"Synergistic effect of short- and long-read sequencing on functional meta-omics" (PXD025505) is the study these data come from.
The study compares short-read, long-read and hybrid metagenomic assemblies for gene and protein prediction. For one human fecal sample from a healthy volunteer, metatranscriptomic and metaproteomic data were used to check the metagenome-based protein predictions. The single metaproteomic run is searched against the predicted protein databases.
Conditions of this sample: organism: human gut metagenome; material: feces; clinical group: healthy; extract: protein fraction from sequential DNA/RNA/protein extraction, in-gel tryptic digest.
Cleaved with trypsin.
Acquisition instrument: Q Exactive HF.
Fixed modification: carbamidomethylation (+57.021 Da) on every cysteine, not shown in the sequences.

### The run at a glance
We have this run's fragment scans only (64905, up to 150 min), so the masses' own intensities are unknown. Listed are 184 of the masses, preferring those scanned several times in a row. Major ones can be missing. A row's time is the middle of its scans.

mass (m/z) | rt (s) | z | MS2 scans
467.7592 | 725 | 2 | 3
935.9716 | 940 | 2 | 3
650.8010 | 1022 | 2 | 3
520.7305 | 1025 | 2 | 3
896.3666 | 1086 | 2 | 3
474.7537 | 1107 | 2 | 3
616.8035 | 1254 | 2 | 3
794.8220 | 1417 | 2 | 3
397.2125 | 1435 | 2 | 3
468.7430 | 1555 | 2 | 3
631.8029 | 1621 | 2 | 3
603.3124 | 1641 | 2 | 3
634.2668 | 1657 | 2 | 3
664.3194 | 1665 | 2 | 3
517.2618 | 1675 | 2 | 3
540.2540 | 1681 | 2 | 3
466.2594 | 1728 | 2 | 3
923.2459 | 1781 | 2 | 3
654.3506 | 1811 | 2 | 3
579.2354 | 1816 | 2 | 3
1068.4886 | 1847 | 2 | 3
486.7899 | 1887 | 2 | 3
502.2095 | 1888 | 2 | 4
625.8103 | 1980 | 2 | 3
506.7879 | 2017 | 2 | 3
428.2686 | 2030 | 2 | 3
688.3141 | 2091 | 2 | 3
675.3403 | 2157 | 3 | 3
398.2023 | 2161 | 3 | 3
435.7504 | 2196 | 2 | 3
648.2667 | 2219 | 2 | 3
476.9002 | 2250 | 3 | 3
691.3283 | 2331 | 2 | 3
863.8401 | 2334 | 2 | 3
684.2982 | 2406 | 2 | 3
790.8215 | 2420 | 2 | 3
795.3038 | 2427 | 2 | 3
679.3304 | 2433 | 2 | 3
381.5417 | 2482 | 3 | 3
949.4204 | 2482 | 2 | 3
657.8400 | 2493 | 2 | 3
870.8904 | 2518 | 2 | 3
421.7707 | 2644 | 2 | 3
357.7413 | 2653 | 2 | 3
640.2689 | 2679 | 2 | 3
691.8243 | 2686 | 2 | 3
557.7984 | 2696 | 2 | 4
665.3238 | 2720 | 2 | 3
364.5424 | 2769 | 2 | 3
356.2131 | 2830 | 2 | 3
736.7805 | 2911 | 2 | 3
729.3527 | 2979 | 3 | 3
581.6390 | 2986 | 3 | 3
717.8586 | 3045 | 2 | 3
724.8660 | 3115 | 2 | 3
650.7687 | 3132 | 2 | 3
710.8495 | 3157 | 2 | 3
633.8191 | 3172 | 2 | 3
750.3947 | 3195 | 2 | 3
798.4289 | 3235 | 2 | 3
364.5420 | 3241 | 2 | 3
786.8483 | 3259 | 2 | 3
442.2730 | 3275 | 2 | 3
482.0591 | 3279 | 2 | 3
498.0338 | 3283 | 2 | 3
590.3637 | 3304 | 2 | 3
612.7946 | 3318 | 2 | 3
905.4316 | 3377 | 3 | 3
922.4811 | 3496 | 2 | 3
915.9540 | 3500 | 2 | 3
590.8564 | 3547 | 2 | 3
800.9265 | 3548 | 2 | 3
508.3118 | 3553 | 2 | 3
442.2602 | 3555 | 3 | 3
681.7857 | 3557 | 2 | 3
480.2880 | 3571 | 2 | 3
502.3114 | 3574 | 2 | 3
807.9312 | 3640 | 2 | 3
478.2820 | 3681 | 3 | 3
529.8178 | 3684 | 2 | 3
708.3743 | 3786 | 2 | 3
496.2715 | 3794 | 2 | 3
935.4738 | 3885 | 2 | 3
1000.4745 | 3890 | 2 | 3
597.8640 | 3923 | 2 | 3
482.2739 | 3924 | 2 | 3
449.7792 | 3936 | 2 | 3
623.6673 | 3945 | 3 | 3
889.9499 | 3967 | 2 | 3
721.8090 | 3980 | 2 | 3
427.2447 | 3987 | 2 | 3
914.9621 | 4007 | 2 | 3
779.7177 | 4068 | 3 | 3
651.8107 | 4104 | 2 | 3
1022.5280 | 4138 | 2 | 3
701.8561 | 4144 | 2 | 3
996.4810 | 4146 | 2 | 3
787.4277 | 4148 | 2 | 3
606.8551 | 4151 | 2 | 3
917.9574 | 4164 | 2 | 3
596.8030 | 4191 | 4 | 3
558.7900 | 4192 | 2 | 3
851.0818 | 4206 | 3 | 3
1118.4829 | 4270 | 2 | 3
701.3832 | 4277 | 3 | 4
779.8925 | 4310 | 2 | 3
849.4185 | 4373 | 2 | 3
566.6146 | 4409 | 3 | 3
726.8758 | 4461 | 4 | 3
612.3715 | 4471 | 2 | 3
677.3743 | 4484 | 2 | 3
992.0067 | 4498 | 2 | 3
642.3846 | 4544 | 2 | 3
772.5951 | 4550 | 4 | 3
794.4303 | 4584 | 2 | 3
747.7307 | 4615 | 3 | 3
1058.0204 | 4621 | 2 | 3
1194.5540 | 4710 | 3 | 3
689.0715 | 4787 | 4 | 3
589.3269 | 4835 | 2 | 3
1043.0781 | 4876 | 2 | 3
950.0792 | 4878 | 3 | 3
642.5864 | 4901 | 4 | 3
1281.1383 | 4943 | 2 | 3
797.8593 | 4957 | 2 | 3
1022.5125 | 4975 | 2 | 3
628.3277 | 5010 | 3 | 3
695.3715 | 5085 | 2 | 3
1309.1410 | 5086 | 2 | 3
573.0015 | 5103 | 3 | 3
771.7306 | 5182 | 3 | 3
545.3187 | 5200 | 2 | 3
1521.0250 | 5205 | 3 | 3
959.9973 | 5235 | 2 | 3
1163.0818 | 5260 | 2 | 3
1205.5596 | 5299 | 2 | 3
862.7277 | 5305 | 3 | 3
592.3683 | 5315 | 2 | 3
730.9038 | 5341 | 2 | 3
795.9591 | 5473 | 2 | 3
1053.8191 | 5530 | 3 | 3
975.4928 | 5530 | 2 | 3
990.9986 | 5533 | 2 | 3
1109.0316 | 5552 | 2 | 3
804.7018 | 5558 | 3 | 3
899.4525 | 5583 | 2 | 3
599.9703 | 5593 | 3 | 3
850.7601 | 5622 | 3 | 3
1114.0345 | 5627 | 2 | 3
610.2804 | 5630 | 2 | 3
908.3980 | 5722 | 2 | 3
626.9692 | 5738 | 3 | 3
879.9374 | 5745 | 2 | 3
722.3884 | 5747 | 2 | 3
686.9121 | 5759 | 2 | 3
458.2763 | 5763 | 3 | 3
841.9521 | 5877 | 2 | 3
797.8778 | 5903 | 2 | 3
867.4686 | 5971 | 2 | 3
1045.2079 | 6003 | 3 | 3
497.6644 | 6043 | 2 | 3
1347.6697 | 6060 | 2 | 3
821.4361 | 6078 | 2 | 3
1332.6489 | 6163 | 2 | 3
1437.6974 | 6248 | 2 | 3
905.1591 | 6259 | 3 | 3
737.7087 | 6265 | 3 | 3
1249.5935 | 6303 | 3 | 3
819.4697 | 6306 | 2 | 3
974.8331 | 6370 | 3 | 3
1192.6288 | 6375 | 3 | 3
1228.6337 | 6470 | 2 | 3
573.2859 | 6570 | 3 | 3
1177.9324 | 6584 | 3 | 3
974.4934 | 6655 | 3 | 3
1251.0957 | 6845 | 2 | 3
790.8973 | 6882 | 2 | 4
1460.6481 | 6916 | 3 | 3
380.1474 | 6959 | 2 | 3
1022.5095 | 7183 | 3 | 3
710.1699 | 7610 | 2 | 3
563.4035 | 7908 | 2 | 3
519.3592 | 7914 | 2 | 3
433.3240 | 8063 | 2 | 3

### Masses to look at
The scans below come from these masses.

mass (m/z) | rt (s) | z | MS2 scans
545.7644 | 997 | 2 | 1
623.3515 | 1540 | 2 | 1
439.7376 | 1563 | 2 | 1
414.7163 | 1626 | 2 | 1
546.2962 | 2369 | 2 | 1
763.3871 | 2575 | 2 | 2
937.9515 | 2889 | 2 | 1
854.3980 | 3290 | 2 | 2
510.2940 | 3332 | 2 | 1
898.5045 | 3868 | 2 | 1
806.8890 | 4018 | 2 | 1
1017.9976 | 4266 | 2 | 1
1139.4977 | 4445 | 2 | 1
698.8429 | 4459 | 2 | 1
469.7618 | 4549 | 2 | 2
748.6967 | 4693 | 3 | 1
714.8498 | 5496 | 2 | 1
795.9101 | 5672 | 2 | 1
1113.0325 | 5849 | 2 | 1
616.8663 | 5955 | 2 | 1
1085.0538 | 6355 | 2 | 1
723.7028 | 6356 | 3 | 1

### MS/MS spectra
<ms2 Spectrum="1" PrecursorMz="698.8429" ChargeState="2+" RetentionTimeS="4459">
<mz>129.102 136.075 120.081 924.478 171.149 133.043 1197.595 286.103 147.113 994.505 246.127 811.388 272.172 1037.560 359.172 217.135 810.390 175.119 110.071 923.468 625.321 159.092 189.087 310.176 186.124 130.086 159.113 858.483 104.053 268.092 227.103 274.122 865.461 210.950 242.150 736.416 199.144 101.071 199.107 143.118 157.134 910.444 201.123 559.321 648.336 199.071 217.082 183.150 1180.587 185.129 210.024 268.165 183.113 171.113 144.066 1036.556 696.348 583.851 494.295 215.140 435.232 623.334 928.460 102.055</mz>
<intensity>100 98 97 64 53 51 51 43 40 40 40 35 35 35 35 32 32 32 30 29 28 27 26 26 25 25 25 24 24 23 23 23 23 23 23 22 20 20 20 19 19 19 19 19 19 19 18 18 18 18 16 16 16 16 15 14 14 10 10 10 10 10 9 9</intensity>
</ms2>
Peak identities: y1 = 147.113; y2 = 310.176; y4 = 494.295; y5 = 623.334; y6 = 736.416; y7 = 865.461; y8 = 994.505; y10 = 1180.587; b2 = 217.082; y1-H2O = 129.102; y1-NH3 = 130.086; b2-H2O = 199.071; b3-H2O = 286.103; a2 = 189.087; imm(E) = 102.055; imm(Y) = 136.075
First choice: DTSVEEIEALYK (confident)

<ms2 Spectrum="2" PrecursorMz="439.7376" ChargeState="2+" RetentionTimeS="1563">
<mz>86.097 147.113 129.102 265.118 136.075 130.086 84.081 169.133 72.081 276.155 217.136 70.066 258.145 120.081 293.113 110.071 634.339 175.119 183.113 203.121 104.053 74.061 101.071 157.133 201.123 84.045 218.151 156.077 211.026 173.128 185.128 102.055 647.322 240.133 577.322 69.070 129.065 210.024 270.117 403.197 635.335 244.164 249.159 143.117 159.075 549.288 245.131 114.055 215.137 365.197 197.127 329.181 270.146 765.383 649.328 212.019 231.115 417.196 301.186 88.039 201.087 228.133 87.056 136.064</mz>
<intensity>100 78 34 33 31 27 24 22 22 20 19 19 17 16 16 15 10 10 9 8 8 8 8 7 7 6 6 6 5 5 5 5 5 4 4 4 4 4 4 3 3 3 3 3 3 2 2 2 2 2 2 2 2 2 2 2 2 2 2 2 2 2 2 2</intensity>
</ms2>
Peak identities: y1 = 147.113; y2 = 218.151; y6 = 634.339; y7 = 765.383; b2 = 245.131; y1-H2O = 129.102; y1-NH3 = 130.086; y2-NH3 = 201.123; y3-H2O = 329.181; a2 = 217.136; int. SSLE = 417.196; imm(E-H2O) = 84.045; imm(K-NH3) = 84.081; imm(L/I) = 86.097; imm(E) = 102.055; imm(M) = 104.053
First choice: IMSSLEAK (probable)

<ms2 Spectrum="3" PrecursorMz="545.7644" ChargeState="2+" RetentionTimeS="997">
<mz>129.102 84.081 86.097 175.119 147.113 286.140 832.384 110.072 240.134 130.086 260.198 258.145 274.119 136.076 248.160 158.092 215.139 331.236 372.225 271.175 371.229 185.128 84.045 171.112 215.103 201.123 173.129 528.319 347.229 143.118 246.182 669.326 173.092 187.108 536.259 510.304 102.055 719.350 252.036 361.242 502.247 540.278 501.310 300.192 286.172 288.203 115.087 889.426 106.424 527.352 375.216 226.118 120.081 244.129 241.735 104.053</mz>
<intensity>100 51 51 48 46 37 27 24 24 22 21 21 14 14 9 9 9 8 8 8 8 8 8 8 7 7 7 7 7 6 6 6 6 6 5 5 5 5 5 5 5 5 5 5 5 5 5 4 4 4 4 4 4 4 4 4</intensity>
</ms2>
Peak identities: no assignments
First choice: unidentified

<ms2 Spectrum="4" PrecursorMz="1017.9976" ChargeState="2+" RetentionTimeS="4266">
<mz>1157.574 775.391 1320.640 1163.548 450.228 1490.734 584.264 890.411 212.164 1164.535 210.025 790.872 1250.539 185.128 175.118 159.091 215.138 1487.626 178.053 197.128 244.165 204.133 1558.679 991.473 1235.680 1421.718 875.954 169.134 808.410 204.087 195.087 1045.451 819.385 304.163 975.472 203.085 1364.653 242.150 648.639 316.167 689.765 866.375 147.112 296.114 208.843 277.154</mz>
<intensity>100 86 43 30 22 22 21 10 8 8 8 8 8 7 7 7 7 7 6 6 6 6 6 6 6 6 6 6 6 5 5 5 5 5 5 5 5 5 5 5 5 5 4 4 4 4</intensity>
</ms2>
Peak identities: y1 = 175.118; y4 = 450.228; y7 = 775.391; y8 = 890.411; y11 = 1157.574; y12 = 1320.640; y14 = 1490.734; b9 = 975.472; b6-H2O = 584.264; a2 = 215.138; int. IY = 277.154
First choice: EISSQGIYPAVDPLDSTSR (probable)

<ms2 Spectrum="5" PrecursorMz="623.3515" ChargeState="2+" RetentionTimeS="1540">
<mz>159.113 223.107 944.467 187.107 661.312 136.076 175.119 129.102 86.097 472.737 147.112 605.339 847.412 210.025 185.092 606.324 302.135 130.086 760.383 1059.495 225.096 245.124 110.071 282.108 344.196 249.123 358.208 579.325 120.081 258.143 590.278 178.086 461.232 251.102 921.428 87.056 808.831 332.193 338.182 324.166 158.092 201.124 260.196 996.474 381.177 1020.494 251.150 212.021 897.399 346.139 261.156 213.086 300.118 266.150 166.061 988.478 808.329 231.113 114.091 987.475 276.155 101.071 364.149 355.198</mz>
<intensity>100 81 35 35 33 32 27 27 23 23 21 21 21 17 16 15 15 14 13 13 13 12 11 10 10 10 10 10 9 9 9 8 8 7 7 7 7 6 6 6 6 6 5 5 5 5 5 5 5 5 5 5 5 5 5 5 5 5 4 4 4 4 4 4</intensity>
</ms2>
Peak identities: no assignments
First choice: no peptide assigned
Some peaks fit a peptide that may have been co-isolated: SVDPSVAEEANK, 2+, precursor 623.30. Ions: y1 = 147.112; b2 = 187.107; y2 = 261.156; b3 = 302.135; y3 = 332.193; y4 = 461.232; y5 = 590.278; y6 = 661.312; y7 = 760.383; y8 = 847.412; y9 = 944.467; y10 = 1059.495

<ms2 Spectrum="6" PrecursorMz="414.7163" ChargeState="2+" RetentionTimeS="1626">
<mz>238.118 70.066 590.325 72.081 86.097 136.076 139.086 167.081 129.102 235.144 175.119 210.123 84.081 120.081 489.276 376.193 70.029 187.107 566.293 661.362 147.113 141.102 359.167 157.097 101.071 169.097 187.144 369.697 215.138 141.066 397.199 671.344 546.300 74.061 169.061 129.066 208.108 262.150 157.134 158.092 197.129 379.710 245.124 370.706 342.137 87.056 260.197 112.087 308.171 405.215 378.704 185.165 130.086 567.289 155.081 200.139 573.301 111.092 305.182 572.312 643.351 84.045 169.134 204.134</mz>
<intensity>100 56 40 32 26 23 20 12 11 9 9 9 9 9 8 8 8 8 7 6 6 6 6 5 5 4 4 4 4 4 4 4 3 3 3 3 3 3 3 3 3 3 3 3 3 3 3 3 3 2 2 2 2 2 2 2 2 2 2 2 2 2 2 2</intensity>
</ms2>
Peak identities: y1 = 147.113; y3 = 305.182; y6 = 566.293; y1-H2O = 129.102; y1-NH3 = 130.086; b2-H2O = 245.124; b4-H2O = 359.167; a2 = 235.144; imm(V) = 72.081; imm(T) = 74.061; imm(K-NH3) = 84.081; imm(F) = 120.081; imm(Y) = 136.076
First choice: VYGGFGTK (probable)

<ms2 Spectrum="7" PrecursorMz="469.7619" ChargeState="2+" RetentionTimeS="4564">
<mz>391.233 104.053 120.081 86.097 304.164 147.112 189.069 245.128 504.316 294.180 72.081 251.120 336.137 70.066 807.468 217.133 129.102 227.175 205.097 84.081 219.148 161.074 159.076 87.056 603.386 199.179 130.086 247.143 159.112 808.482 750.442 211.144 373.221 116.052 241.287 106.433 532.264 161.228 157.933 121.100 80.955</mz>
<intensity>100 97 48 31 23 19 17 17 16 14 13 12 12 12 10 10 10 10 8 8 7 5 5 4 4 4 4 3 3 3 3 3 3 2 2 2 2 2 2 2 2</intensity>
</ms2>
Peak identities: y1 = 147.112; y2 = 294.180; y3 = 391.233; y4 = 504.316; y5 = 603.386; y7 = 807.468; b2 = 189.069; b3 = 336.137; y1-H2O = 129.102; y1-NH3 = 130.086; y3-H2O = 373.221; a2 = 161.074; int. GF = 205.097; int. IP = 211.144; int. PF-CO = 217.133; int. FV-CO = 219.148; int. PF = 245.128; int. FV = 247.143; int. GFV = 304.164; imm(P) = 70.066; imm(V) = 72.081; imm(K-NH3) = 84.081; imm(L/I) = 86.097; imm(M) = 104.053; imm(F) = 120.081
First choice: MGFVIPFK (confident)

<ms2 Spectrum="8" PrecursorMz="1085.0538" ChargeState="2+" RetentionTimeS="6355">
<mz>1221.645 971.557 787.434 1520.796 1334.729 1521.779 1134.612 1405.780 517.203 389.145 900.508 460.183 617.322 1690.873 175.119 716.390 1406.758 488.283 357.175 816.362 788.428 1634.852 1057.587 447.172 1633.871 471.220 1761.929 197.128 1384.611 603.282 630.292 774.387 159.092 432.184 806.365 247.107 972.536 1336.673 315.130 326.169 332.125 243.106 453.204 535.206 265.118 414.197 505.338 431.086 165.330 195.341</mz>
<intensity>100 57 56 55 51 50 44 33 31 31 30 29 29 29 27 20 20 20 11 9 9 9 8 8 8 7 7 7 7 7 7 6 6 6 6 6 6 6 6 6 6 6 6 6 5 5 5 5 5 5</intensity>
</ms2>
Peak identities: y1 = 175.119; y4 = 488.283; y5 = 617.322; y6 = 716.390; y7 = 787.434; y8 = 900.508; y9 = 971.557; y10 = 1134.612; y11 = 1221.645; y12 = 1334.729; y13 = 1405.780; y14 = 1520.796; y15 = 1633.871; y16 = 1690.873; y17 = 1761.929; b6 = 535.206; b3-H2O = 332.125; b4-H2O = 389.145; b5-H2O = 460.183; b6-H2O = 517.203; b7-H2O = 630.292; b9-H2O = 816.362; a2 = 265.118; int. GGAG = 243.106; int. AGLD = 357.175
First choice: EYGGAGLDALSYAIAVEELAR via the M+1 peak (confident)

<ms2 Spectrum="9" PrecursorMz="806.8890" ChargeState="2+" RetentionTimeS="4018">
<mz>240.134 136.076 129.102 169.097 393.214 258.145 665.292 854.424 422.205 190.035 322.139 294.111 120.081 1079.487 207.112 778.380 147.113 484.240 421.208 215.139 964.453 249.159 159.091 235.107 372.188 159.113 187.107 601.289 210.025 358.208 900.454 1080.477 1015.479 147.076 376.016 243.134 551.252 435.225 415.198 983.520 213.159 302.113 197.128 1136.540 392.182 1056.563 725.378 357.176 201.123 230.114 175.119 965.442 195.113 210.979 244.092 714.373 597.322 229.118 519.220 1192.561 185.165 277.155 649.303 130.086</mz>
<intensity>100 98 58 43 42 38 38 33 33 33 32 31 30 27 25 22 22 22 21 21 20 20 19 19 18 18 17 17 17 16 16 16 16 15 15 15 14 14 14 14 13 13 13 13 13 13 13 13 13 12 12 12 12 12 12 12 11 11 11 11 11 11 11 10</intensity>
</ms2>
Peak identities: y1 = 147.076; y2 = 294.111; y3 = 422.205; y4 = 551.252; y5 = 665.292; y6 = 778.380; y7 = 964.453; y8 = 1079.487; y9 = 1192.561; b2 = 187.107; b3 = 258.145; b4 = 421.208; y2-CH4SO = 230.114; y3-CH4SO = 358.208; y5-CH4SO = 601.289; y6-CH4SO = 714.373; y7-CH4SO = 900.454; y8-CH4SO = 1015.479; b2-H2O = 169.097; b3-H2O = 240.134; a2 = 159.113; a4 = 393.214; int. ID-CO = 201.123; int. AY-CO = 207.112; int. ID = 229.118; int. AY = 235.107; int. NE = 244.092; int. YI-CO = 249.159; int. YI = 277.155; int. DW = 302.113; int. SAY = 322.139; int. INE = 357.176; int. NEK = 372.188; int. YID = 392.182; int. IDW = 415.198; int. SAYI = 435.225; int. NEKM(ox) = 519.220; imm(Y) = 136.076; imm(W) = 159.091
First choice: VSAYIDWINEKM(ox)Q (confident)

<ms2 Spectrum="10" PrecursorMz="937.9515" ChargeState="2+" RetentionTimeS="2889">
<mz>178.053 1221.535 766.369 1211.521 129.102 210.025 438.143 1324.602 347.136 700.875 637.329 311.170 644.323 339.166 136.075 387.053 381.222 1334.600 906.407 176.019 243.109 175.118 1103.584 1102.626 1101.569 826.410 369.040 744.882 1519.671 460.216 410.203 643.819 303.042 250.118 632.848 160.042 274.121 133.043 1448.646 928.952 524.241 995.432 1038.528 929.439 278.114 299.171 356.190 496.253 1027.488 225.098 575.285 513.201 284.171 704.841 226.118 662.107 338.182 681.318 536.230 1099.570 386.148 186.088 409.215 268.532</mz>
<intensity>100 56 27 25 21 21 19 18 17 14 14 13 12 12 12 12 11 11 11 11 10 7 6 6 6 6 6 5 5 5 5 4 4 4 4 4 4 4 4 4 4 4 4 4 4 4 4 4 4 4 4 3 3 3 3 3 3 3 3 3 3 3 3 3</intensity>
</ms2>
Peak identities: y9 = 995.432; y11 = 1221.535; y12 = 1334.600; y13 = 1448.646; y14 = 1519.671; b2 = 243.109; b3 = 356.190; y1-H2O = 129.102; b2-H2O = 225.098; b3-H2O = 338.182; b3-NH3 = 339.166; b4-H2O = 409.215; b4-NH3 = 410.203; b5-NH3 = 524.241; b6-NH3 = 637.329; parent-H2O^2+ = 928.952; parent-NH3^2+ = 929.439; int. NIA = 299.171; imm(Y) = 136.075
First choice: QNIANLPEGNDYEQAAK (probable)

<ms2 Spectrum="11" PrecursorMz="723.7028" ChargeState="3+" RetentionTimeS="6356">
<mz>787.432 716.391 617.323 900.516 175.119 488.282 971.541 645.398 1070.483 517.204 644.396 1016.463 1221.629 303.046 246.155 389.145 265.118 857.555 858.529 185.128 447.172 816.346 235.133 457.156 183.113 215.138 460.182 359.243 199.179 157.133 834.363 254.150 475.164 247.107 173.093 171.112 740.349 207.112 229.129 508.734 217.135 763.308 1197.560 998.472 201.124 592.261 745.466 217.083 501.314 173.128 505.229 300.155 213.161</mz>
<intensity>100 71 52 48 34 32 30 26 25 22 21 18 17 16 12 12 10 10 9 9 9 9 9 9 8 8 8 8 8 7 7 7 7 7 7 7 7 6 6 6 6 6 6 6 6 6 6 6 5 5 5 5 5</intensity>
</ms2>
Peak identities: y1 = 175.119; y2 = 246.155; y3 = 359.243; y4 = 488.282; y5 = 617.323; y6 = 716.391; y7 = 787.432; y8 = 900.516; y9 = 971.541; y11 = 1221.629; b9 = 834.363; b12 = 1197.560; y2-NH3 = 229.129; b4-H2O = 389.145; b5-H2O = 460.182; b6-H2O = 517.204; b9-H2O = 816.346; b11-H2O = 1016.463; a2 = 265.118; int. AL-CO = 157.133; int. GL = 171.112; int. LS-CO = 173.128; int. LS-H2O = 183.113; int. AL = 185.128; int. LS = 201.124; int. LDA = 300.155
First choice: EYGGAGLDALSYAIAVEELAR via the M+1 peak (confident)

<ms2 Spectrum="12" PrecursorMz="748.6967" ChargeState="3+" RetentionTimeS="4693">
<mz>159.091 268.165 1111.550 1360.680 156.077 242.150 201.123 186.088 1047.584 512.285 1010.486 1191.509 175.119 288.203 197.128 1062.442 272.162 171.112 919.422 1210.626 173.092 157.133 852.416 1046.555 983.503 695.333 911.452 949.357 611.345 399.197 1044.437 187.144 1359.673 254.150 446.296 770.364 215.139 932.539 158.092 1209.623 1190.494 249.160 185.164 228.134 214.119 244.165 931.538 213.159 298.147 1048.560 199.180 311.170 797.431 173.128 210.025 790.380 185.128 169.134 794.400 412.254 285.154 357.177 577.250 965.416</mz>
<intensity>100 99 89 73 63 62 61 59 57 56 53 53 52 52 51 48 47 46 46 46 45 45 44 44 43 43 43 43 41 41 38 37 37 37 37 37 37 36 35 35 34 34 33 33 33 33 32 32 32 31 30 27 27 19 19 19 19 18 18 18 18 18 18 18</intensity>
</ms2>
Peak identities: y1 = 156.077; y3 = 298.147; y4 = 399.197; y5 = 512.285; y6 = 611.345; y7 = 797.431; b8 = 949.357; b9 = 1062.442; b9-H2O = 1044.437; imm(W) = 159.091
First choice: WYHTCGGSLIANSWVLTAAH (probable)

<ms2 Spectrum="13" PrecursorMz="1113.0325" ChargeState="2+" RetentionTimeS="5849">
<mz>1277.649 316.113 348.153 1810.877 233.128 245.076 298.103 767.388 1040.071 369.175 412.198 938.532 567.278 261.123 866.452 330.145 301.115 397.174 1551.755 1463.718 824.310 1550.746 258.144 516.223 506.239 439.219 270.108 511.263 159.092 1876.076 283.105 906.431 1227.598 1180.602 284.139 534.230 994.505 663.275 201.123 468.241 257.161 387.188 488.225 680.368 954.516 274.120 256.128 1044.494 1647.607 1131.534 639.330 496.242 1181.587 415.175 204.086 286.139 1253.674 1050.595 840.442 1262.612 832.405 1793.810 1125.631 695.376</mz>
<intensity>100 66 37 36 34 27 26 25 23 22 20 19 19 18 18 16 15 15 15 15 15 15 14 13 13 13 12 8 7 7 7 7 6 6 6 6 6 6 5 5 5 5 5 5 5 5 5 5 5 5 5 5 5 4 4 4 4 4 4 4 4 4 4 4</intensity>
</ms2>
Peak identities: y3 = 439.219; y4 = 567.278; y5 = 680.368; y6 = 767.388; y7 = 866.452; y8 = 994.505; y9 = 1180.602; y10 = 1277.649; y10^2+ = 639.330; y11 = 1463.718; y12 = 1550.746; y14 = 1810.877; b2 = 245.076; b3 = 316.113; b4 = 415.175; y2-H2O = 258.144; b3-H2O = 298.103; b4-H2O = 397.174; a4 = 387.188; int. SL = 201.123; int. PY-CO = 233.128; int. PY = 261.123; int. SW = 274.120; int. WP = 284.139; int. DAV = 286.139; int. PYS-H2O = 330.145; int. PYS = 348.153; int. PWQ = 412.198; int. PWQV = 511.263; int. PYSW = 534.230; imm(W) = 159.092; y12 iso1 = 1551.755
First choice: EDAVPYSWPWQVSLQYEK (confident)

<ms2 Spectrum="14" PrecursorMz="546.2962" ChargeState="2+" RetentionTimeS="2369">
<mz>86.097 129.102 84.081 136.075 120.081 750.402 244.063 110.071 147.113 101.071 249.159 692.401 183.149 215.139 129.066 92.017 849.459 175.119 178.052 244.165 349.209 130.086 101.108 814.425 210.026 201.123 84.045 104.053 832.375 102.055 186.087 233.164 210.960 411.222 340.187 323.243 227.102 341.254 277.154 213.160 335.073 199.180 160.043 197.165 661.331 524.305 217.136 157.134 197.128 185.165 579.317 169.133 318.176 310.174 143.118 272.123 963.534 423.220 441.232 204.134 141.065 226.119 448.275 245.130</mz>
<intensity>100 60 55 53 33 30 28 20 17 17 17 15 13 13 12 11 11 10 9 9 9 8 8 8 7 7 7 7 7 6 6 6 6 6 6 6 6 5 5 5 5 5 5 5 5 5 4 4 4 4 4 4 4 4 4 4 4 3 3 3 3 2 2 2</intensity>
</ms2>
Peak identities: y1 = 147.113; y3 = 349.209; y4 = 448.275; y6 = 692.401; b2 = 129.066; y1-H2O = 129.102; y1-NH3 = 130.086; a2 = 101.071; int. N(deam)GV = 272.123; imm(K-NH3) = 84.081; imm(L/I) = 86.097; imm(K) = 101.108; imm(M) = 104.053
First choice: GAN(deam)GVMIVTTK (likely)

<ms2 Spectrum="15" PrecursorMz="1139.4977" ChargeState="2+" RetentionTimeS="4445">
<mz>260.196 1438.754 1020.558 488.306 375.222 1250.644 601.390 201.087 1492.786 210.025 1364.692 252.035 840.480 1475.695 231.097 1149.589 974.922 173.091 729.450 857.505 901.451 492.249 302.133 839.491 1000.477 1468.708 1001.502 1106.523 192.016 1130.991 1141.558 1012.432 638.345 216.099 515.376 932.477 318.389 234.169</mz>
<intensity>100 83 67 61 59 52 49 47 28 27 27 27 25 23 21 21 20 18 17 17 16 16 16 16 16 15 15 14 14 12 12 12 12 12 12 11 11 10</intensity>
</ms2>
Peak identities: no assignments
First choice: no confident match

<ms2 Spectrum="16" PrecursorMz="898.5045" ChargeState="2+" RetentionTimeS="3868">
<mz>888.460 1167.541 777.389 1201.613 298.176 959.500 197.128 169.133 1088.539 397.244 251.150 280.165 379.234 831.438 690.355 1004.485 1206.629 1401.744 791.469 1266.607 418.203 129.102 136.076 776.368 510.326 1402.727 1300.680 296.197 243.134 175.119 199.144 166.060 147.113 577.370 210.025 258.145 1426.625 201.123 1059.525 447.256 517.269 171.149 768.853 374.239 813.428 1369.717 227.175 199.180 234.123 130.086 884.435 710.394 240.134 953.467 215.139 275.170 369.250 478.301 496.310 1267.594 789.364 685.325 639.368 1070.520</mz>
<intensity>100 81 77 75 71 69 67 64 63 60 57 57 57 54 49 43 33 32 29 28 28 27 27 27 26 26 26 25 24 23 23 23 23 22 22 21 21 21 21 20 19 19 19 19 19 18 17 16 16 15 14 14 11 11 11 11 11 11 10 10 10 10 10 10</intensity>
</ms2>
Peak identities: y1 = 147.113; y2 = 275.170; y3 = 374.239; y7 = 831.438; y8 = 888.460; y9 = 959.500; y10 = 1088.539; y11 = 1201.613; y12 = 1300.680; y13 = 1401.744; b2 = 199.144; b3 = 296.197; b5 = 496.310; y1-H2O = 129.102; y1-NH3 = 130.086; y2-NH3 = 258.145; y7-H2O = 813.428; y10-H2O = 1070.520; b5-H2O = 478.301; b6-H2O = 577.370; a2 = 171.149; int. PVT-H2O = 280.165; int. PVT = 298.176; int. VPVT = 397.244; int. PVTVI = 510.326; int. PVTVIE = 639.368
First choice: VVPVTVIEAGPCTVVQK (confident)

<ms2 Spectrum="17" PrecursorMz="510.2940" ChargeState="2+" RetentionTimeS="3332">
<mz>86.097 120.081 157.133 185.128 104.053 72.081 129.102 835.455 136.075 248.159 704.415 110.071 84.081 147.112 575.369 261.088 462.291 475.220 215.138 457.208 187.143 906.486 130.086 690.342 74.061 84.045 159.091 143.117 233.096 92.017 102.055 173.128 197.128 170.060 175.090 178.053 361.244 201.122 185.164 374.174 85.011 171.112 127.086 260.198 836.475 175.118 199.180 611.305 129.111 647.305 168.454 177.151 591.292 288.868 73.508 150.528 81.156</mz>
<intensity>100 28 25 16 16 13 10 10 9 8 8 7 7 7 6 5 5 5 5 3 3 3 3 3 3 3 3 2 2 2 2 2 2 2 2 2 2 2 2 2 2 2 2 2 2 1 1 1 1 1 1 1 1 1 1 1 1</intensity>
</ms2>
Peak identities: y1 = 147.112; y2 = 248.159; y3 = 361.244; y4 = 462.291; y5 = 575.369; y6 = 704.415; y7 = 835.455; y8 = 906.486; b2 = 185.128; y1-H2O = 129.102; y1-NH3 = 130.086; a2 = 157.133; int. LT-CO = 187.143; int. LT-H2O = 197.128; int. LT = 215.138; int. ME-CO = 233.096; int. ME = 261.088; int. MEL = 374.174; int. MELT = 475.220; imm(T) = 74.061; imm(E-H2O) = 84.045; imm(K-NH3) = 84.081; imm(L/I) = 86.097; imm(E) = 102.055; imm(M) = 104.053
First choice: LAMELTITK (confident)

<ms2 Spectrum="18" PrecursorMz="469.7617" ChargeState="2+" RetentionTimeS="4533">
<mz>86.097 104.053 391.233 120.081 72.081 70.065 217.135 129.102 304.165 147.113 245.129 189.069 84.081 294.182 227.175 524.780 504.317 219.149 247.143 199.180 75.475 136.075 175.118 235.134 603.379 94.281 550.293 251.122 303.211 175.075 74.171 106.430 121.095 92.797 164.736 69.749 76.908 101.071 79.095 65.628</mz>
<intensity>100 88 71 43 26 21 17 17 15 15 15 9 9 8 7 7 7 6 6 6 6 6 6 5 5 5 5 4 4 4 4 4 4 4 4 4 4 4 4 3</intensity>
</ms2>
The same precursor as scan 7. Shared peaks include scan 7's b2, y1, y2, y3, y4 and y5.
Peak identities: y1 = 147.113; y2 = 294.182; y3 = 391.233; y4 = 504.317; y5 = 603.379; b2 = 189.069; y1-H2O = 129.102; int. PF-CO = 217.135; int. FV-CO = 219.149; int. PF = 245.129; int. FV = 247.143; int. GFV = 304.165; imm(P) = 70.065; imm(V) = 72.081; imm(K-NH3) = 84.081; imm(L/I) = 86.097; imm(M) = 104.053; imm(F) = 120.081
First choice: MGFVIPFK (confident)

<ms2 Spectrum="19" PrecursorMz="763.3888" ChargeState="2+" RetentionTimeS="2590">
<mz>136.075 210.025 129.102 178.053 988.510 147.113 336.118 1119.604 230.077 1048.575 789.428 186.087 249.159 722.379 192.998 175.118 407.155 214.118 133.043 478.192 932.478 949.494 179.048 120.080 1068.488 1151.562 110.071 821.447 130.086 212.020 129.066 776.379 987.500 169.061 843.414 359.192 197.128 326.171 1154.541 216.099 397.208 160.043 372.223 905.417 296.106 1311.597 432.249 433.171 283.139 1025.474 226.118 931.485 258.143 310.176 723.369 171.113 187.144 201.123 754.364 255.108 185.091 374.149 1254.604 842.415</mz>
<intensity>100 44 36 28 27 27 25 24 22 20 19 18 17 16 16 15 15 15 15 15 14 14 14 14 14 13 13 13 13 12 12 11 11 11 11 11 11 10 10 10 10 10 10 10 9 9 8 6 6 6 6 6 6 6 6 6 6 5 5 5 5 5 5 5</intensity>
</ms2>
Peak identities: y1 = 147.113; y6 = 722.379; y7 = 821.447; y8 = 949.494; y9 = 1048.575; y10 = 1119.604; b3 = 336.118; b4 = 407.155; b5 = 478.192; y1-H2O = 129.102; y1-NH3 = 130.086; y3-H2O = 372.223; y8-H2O = 931.485; y8-NH3 = 932.478; imm(F) = 120.080; imm(Y) = 136.075
First choice: DGYAAVQVGFQDKK (confident)

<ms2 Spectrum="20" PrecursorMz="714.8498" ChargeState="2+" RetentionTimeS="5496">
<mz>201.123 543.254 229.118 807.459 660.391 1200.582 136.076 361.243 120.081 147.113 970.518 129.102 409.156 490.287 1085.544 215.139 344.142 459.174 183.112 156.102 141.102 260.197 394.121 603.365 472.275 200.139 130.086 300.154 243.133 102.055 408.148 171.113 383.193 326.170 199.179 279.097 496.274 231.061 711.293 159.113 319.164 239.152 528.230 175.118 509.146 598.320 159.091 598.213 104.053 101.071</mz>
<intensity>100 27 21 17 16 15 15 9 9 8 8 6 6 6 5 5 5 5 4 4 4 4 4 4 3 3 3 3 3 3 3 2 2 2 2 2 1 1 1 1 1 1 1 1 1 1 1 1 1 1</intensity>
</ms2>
Peak identities: y1 = 147.113; y2 = 260.197; y3 = 361.243; y4 = 490.287; y5 = 603.365; y6 = 660.391; y7 = 807.459; y8 = 970.518; y9 = 1085.544; y10 = 1200.582; b2 = 229.118; b3 = 344.142; b4 = 459.174; y1-H2O = 129.102; y1-NH3 = 130.086; y4-H2O = 472.275; a2 = 201.123; int. GL = 171.113; int. TL = 215.139; int. DS(fo) = 231.061; int. LE = 243.133; int. S(fo)Y = 279.097; int. GLE = 300.154; int. DS(fo)Y = 394.121; imm(E) = 102.055; imm(F) = 120.081; imm(Y) = 136.076
First choice: DIDS(fo)YFGLETLK (probable)

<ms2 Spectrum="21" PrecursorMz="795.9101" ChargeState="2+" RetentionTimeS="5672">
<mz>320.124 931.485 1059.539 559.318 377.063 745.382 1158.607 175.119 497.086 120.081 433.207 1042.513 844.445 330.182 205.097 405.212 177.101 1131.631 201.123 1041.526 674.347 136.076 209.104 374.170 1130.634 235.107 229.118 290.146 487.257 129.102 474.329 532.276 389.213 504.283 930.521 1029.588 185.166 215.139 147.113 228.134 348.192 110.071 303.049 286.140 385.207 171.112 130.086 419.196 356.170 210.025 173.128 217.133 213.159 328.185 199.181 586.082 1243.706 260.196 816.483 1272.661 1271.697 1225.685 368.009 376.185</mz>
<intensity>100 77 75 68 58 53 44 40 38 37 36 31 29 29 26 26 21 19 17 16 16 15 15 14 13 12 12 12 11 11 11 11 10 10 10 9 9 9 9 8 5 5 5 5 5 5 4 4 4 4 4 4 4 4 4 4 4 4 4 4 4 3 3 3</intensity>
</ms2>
Peak identities: y1 = 175.119; y2 = 290.146; y3 = 389.213; y5 = 559.318; y6 = 674.347; y7 = 745.382; y8 = 844.445; y9 = 931.485; y10 = 1059.539; y11 = 1158.607; y12 = 1271.697; b2 = 205.097; b3 = 320.124; b4 = 433.207; b5 = 532.276; y10-H2O = 1041.526; y10-NH3 = 1042.513; a2 = 177.101; a4 = 405.212; a5 = 504.283; int. VA = 171.112; int. LV-CO = 185.166; int. DL-CO = 201.123; int. LV = 213.159; int. VQ = 228.134; int. DL = 229.118; int. VAD = 286.140; int. DLV = 328.185; int. FDL = 376.185; int. DGLV = 385.207; imm(F) = 120.081
First choice: GFDLVQSVADGLVDR (confident)

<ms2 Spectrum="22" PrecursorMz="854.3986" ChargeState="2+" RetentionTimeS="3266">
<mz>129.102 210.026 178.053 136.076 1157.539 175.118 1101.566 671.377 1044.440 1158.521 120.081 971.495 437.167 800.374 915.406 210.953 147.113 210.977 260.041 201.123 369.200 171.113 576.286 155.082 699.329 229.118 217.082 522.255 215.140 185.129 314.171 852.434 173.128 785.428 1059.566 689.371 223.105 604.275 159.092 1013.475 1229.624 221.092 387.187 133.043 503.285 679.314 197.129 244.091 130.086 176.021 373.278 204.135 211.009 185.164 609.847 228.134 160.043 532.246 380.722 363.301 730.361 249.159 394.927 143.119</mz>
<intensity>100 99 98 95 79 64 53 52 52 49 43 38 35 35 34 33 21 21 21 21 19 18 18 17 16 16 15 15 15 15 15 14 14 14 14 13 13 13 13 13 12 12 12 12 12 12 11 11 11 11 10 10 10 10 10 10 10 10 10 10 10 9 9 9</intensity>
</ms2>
Peak identities: y1 = 175.118; y3 = 369.200; y6 = 699.329; y7 = 800.374; y8 = 915.406; y9 = 1044.440; y10 = 1157.539; b2 = 221.092; b4 = 437.167; b5-H2O = 532.246; int. GIG = 228.134; int. GTDI = 387.187; imm(C(cam)) = 133.043; imm(Y) = 136.076
First choice: YGTDILEDTCGIGHR via the M+1 peak (confident)

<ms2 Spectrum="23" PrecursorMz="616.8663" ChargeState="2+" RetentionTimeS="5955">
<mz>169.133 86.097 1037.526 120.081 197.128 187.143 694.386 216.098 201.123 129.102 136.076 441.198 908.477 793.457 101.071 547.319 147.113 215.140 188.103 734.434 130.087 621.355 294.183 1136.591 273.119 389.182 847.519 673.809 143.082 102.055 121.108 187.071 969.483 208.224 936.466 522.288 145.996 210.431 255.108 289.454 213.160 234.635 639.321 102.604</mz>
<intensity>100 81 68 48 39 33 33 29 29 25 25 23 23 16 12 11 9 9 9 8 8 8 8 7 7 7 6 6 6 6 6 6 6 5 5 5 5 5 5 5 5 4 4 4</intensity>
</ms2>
Peak identities: y1 = 147.113; y2 = 294.183; y4 = 522.288; y5 = 621.355; y6 = 734.434; y7 = 847.519; b2 = 216.098; b3 = 273.119; y1-H2O = 129.102; y1-NH3 = 130.087; b3-H2O = 255.108; a2 = 188.103; imm(L/I) = 86.097; imm(F) = 120.081
First choice: NTGLLIVDLFK (confident)

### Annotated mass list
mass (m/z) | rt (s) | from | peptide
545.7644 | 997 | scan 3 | unlabelled
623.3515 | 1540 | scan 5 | unlabelled
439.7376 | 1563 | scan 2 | IMSSLEAK
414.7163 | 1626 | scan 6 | VYGGFGTK
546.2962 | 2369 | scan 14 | GAN(deam)GVMIVTTK (uncertain)
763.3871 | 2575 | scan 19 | DGYAAVQVGFQDKK
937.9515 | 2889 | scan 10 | QNIANLPEGNDYEQAAK
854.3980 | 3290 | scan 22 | YGTDILEDTCGIGHR via the M+1 peak
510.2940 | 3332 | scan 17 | LAMELTITK
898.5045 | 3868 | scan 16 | VVPVTVIEAGPCTVVQK
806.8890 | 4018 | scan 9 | VSAYIDWINEKM(ox)Q
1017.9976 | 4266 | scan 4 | EISSQGIYPAVDPLDSTSR
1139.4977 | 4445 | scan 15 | unlabelled
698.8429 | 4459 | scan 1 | DTSVEEIEALYK
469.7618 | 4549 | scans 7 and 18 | MGFVIPFK
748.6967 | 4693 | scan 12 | WYHTCGGSLIANSWVLTAAH
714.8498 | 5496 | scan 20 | DIDS(fo)YFGLETLK
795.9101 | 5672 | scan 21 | GFDLVQSVADGLVDR
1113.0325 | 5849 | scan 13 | EDAVPYSWPWQVSLQYEK
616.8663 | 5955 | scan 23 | NTGLLIVDLFK
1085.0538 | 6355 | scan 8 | EYGGAGLDALSYAIAVEELAR via the M+1 peak
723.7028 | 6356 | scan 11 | EYGGAGLDALSYAIAVEELAR via the M+1 peak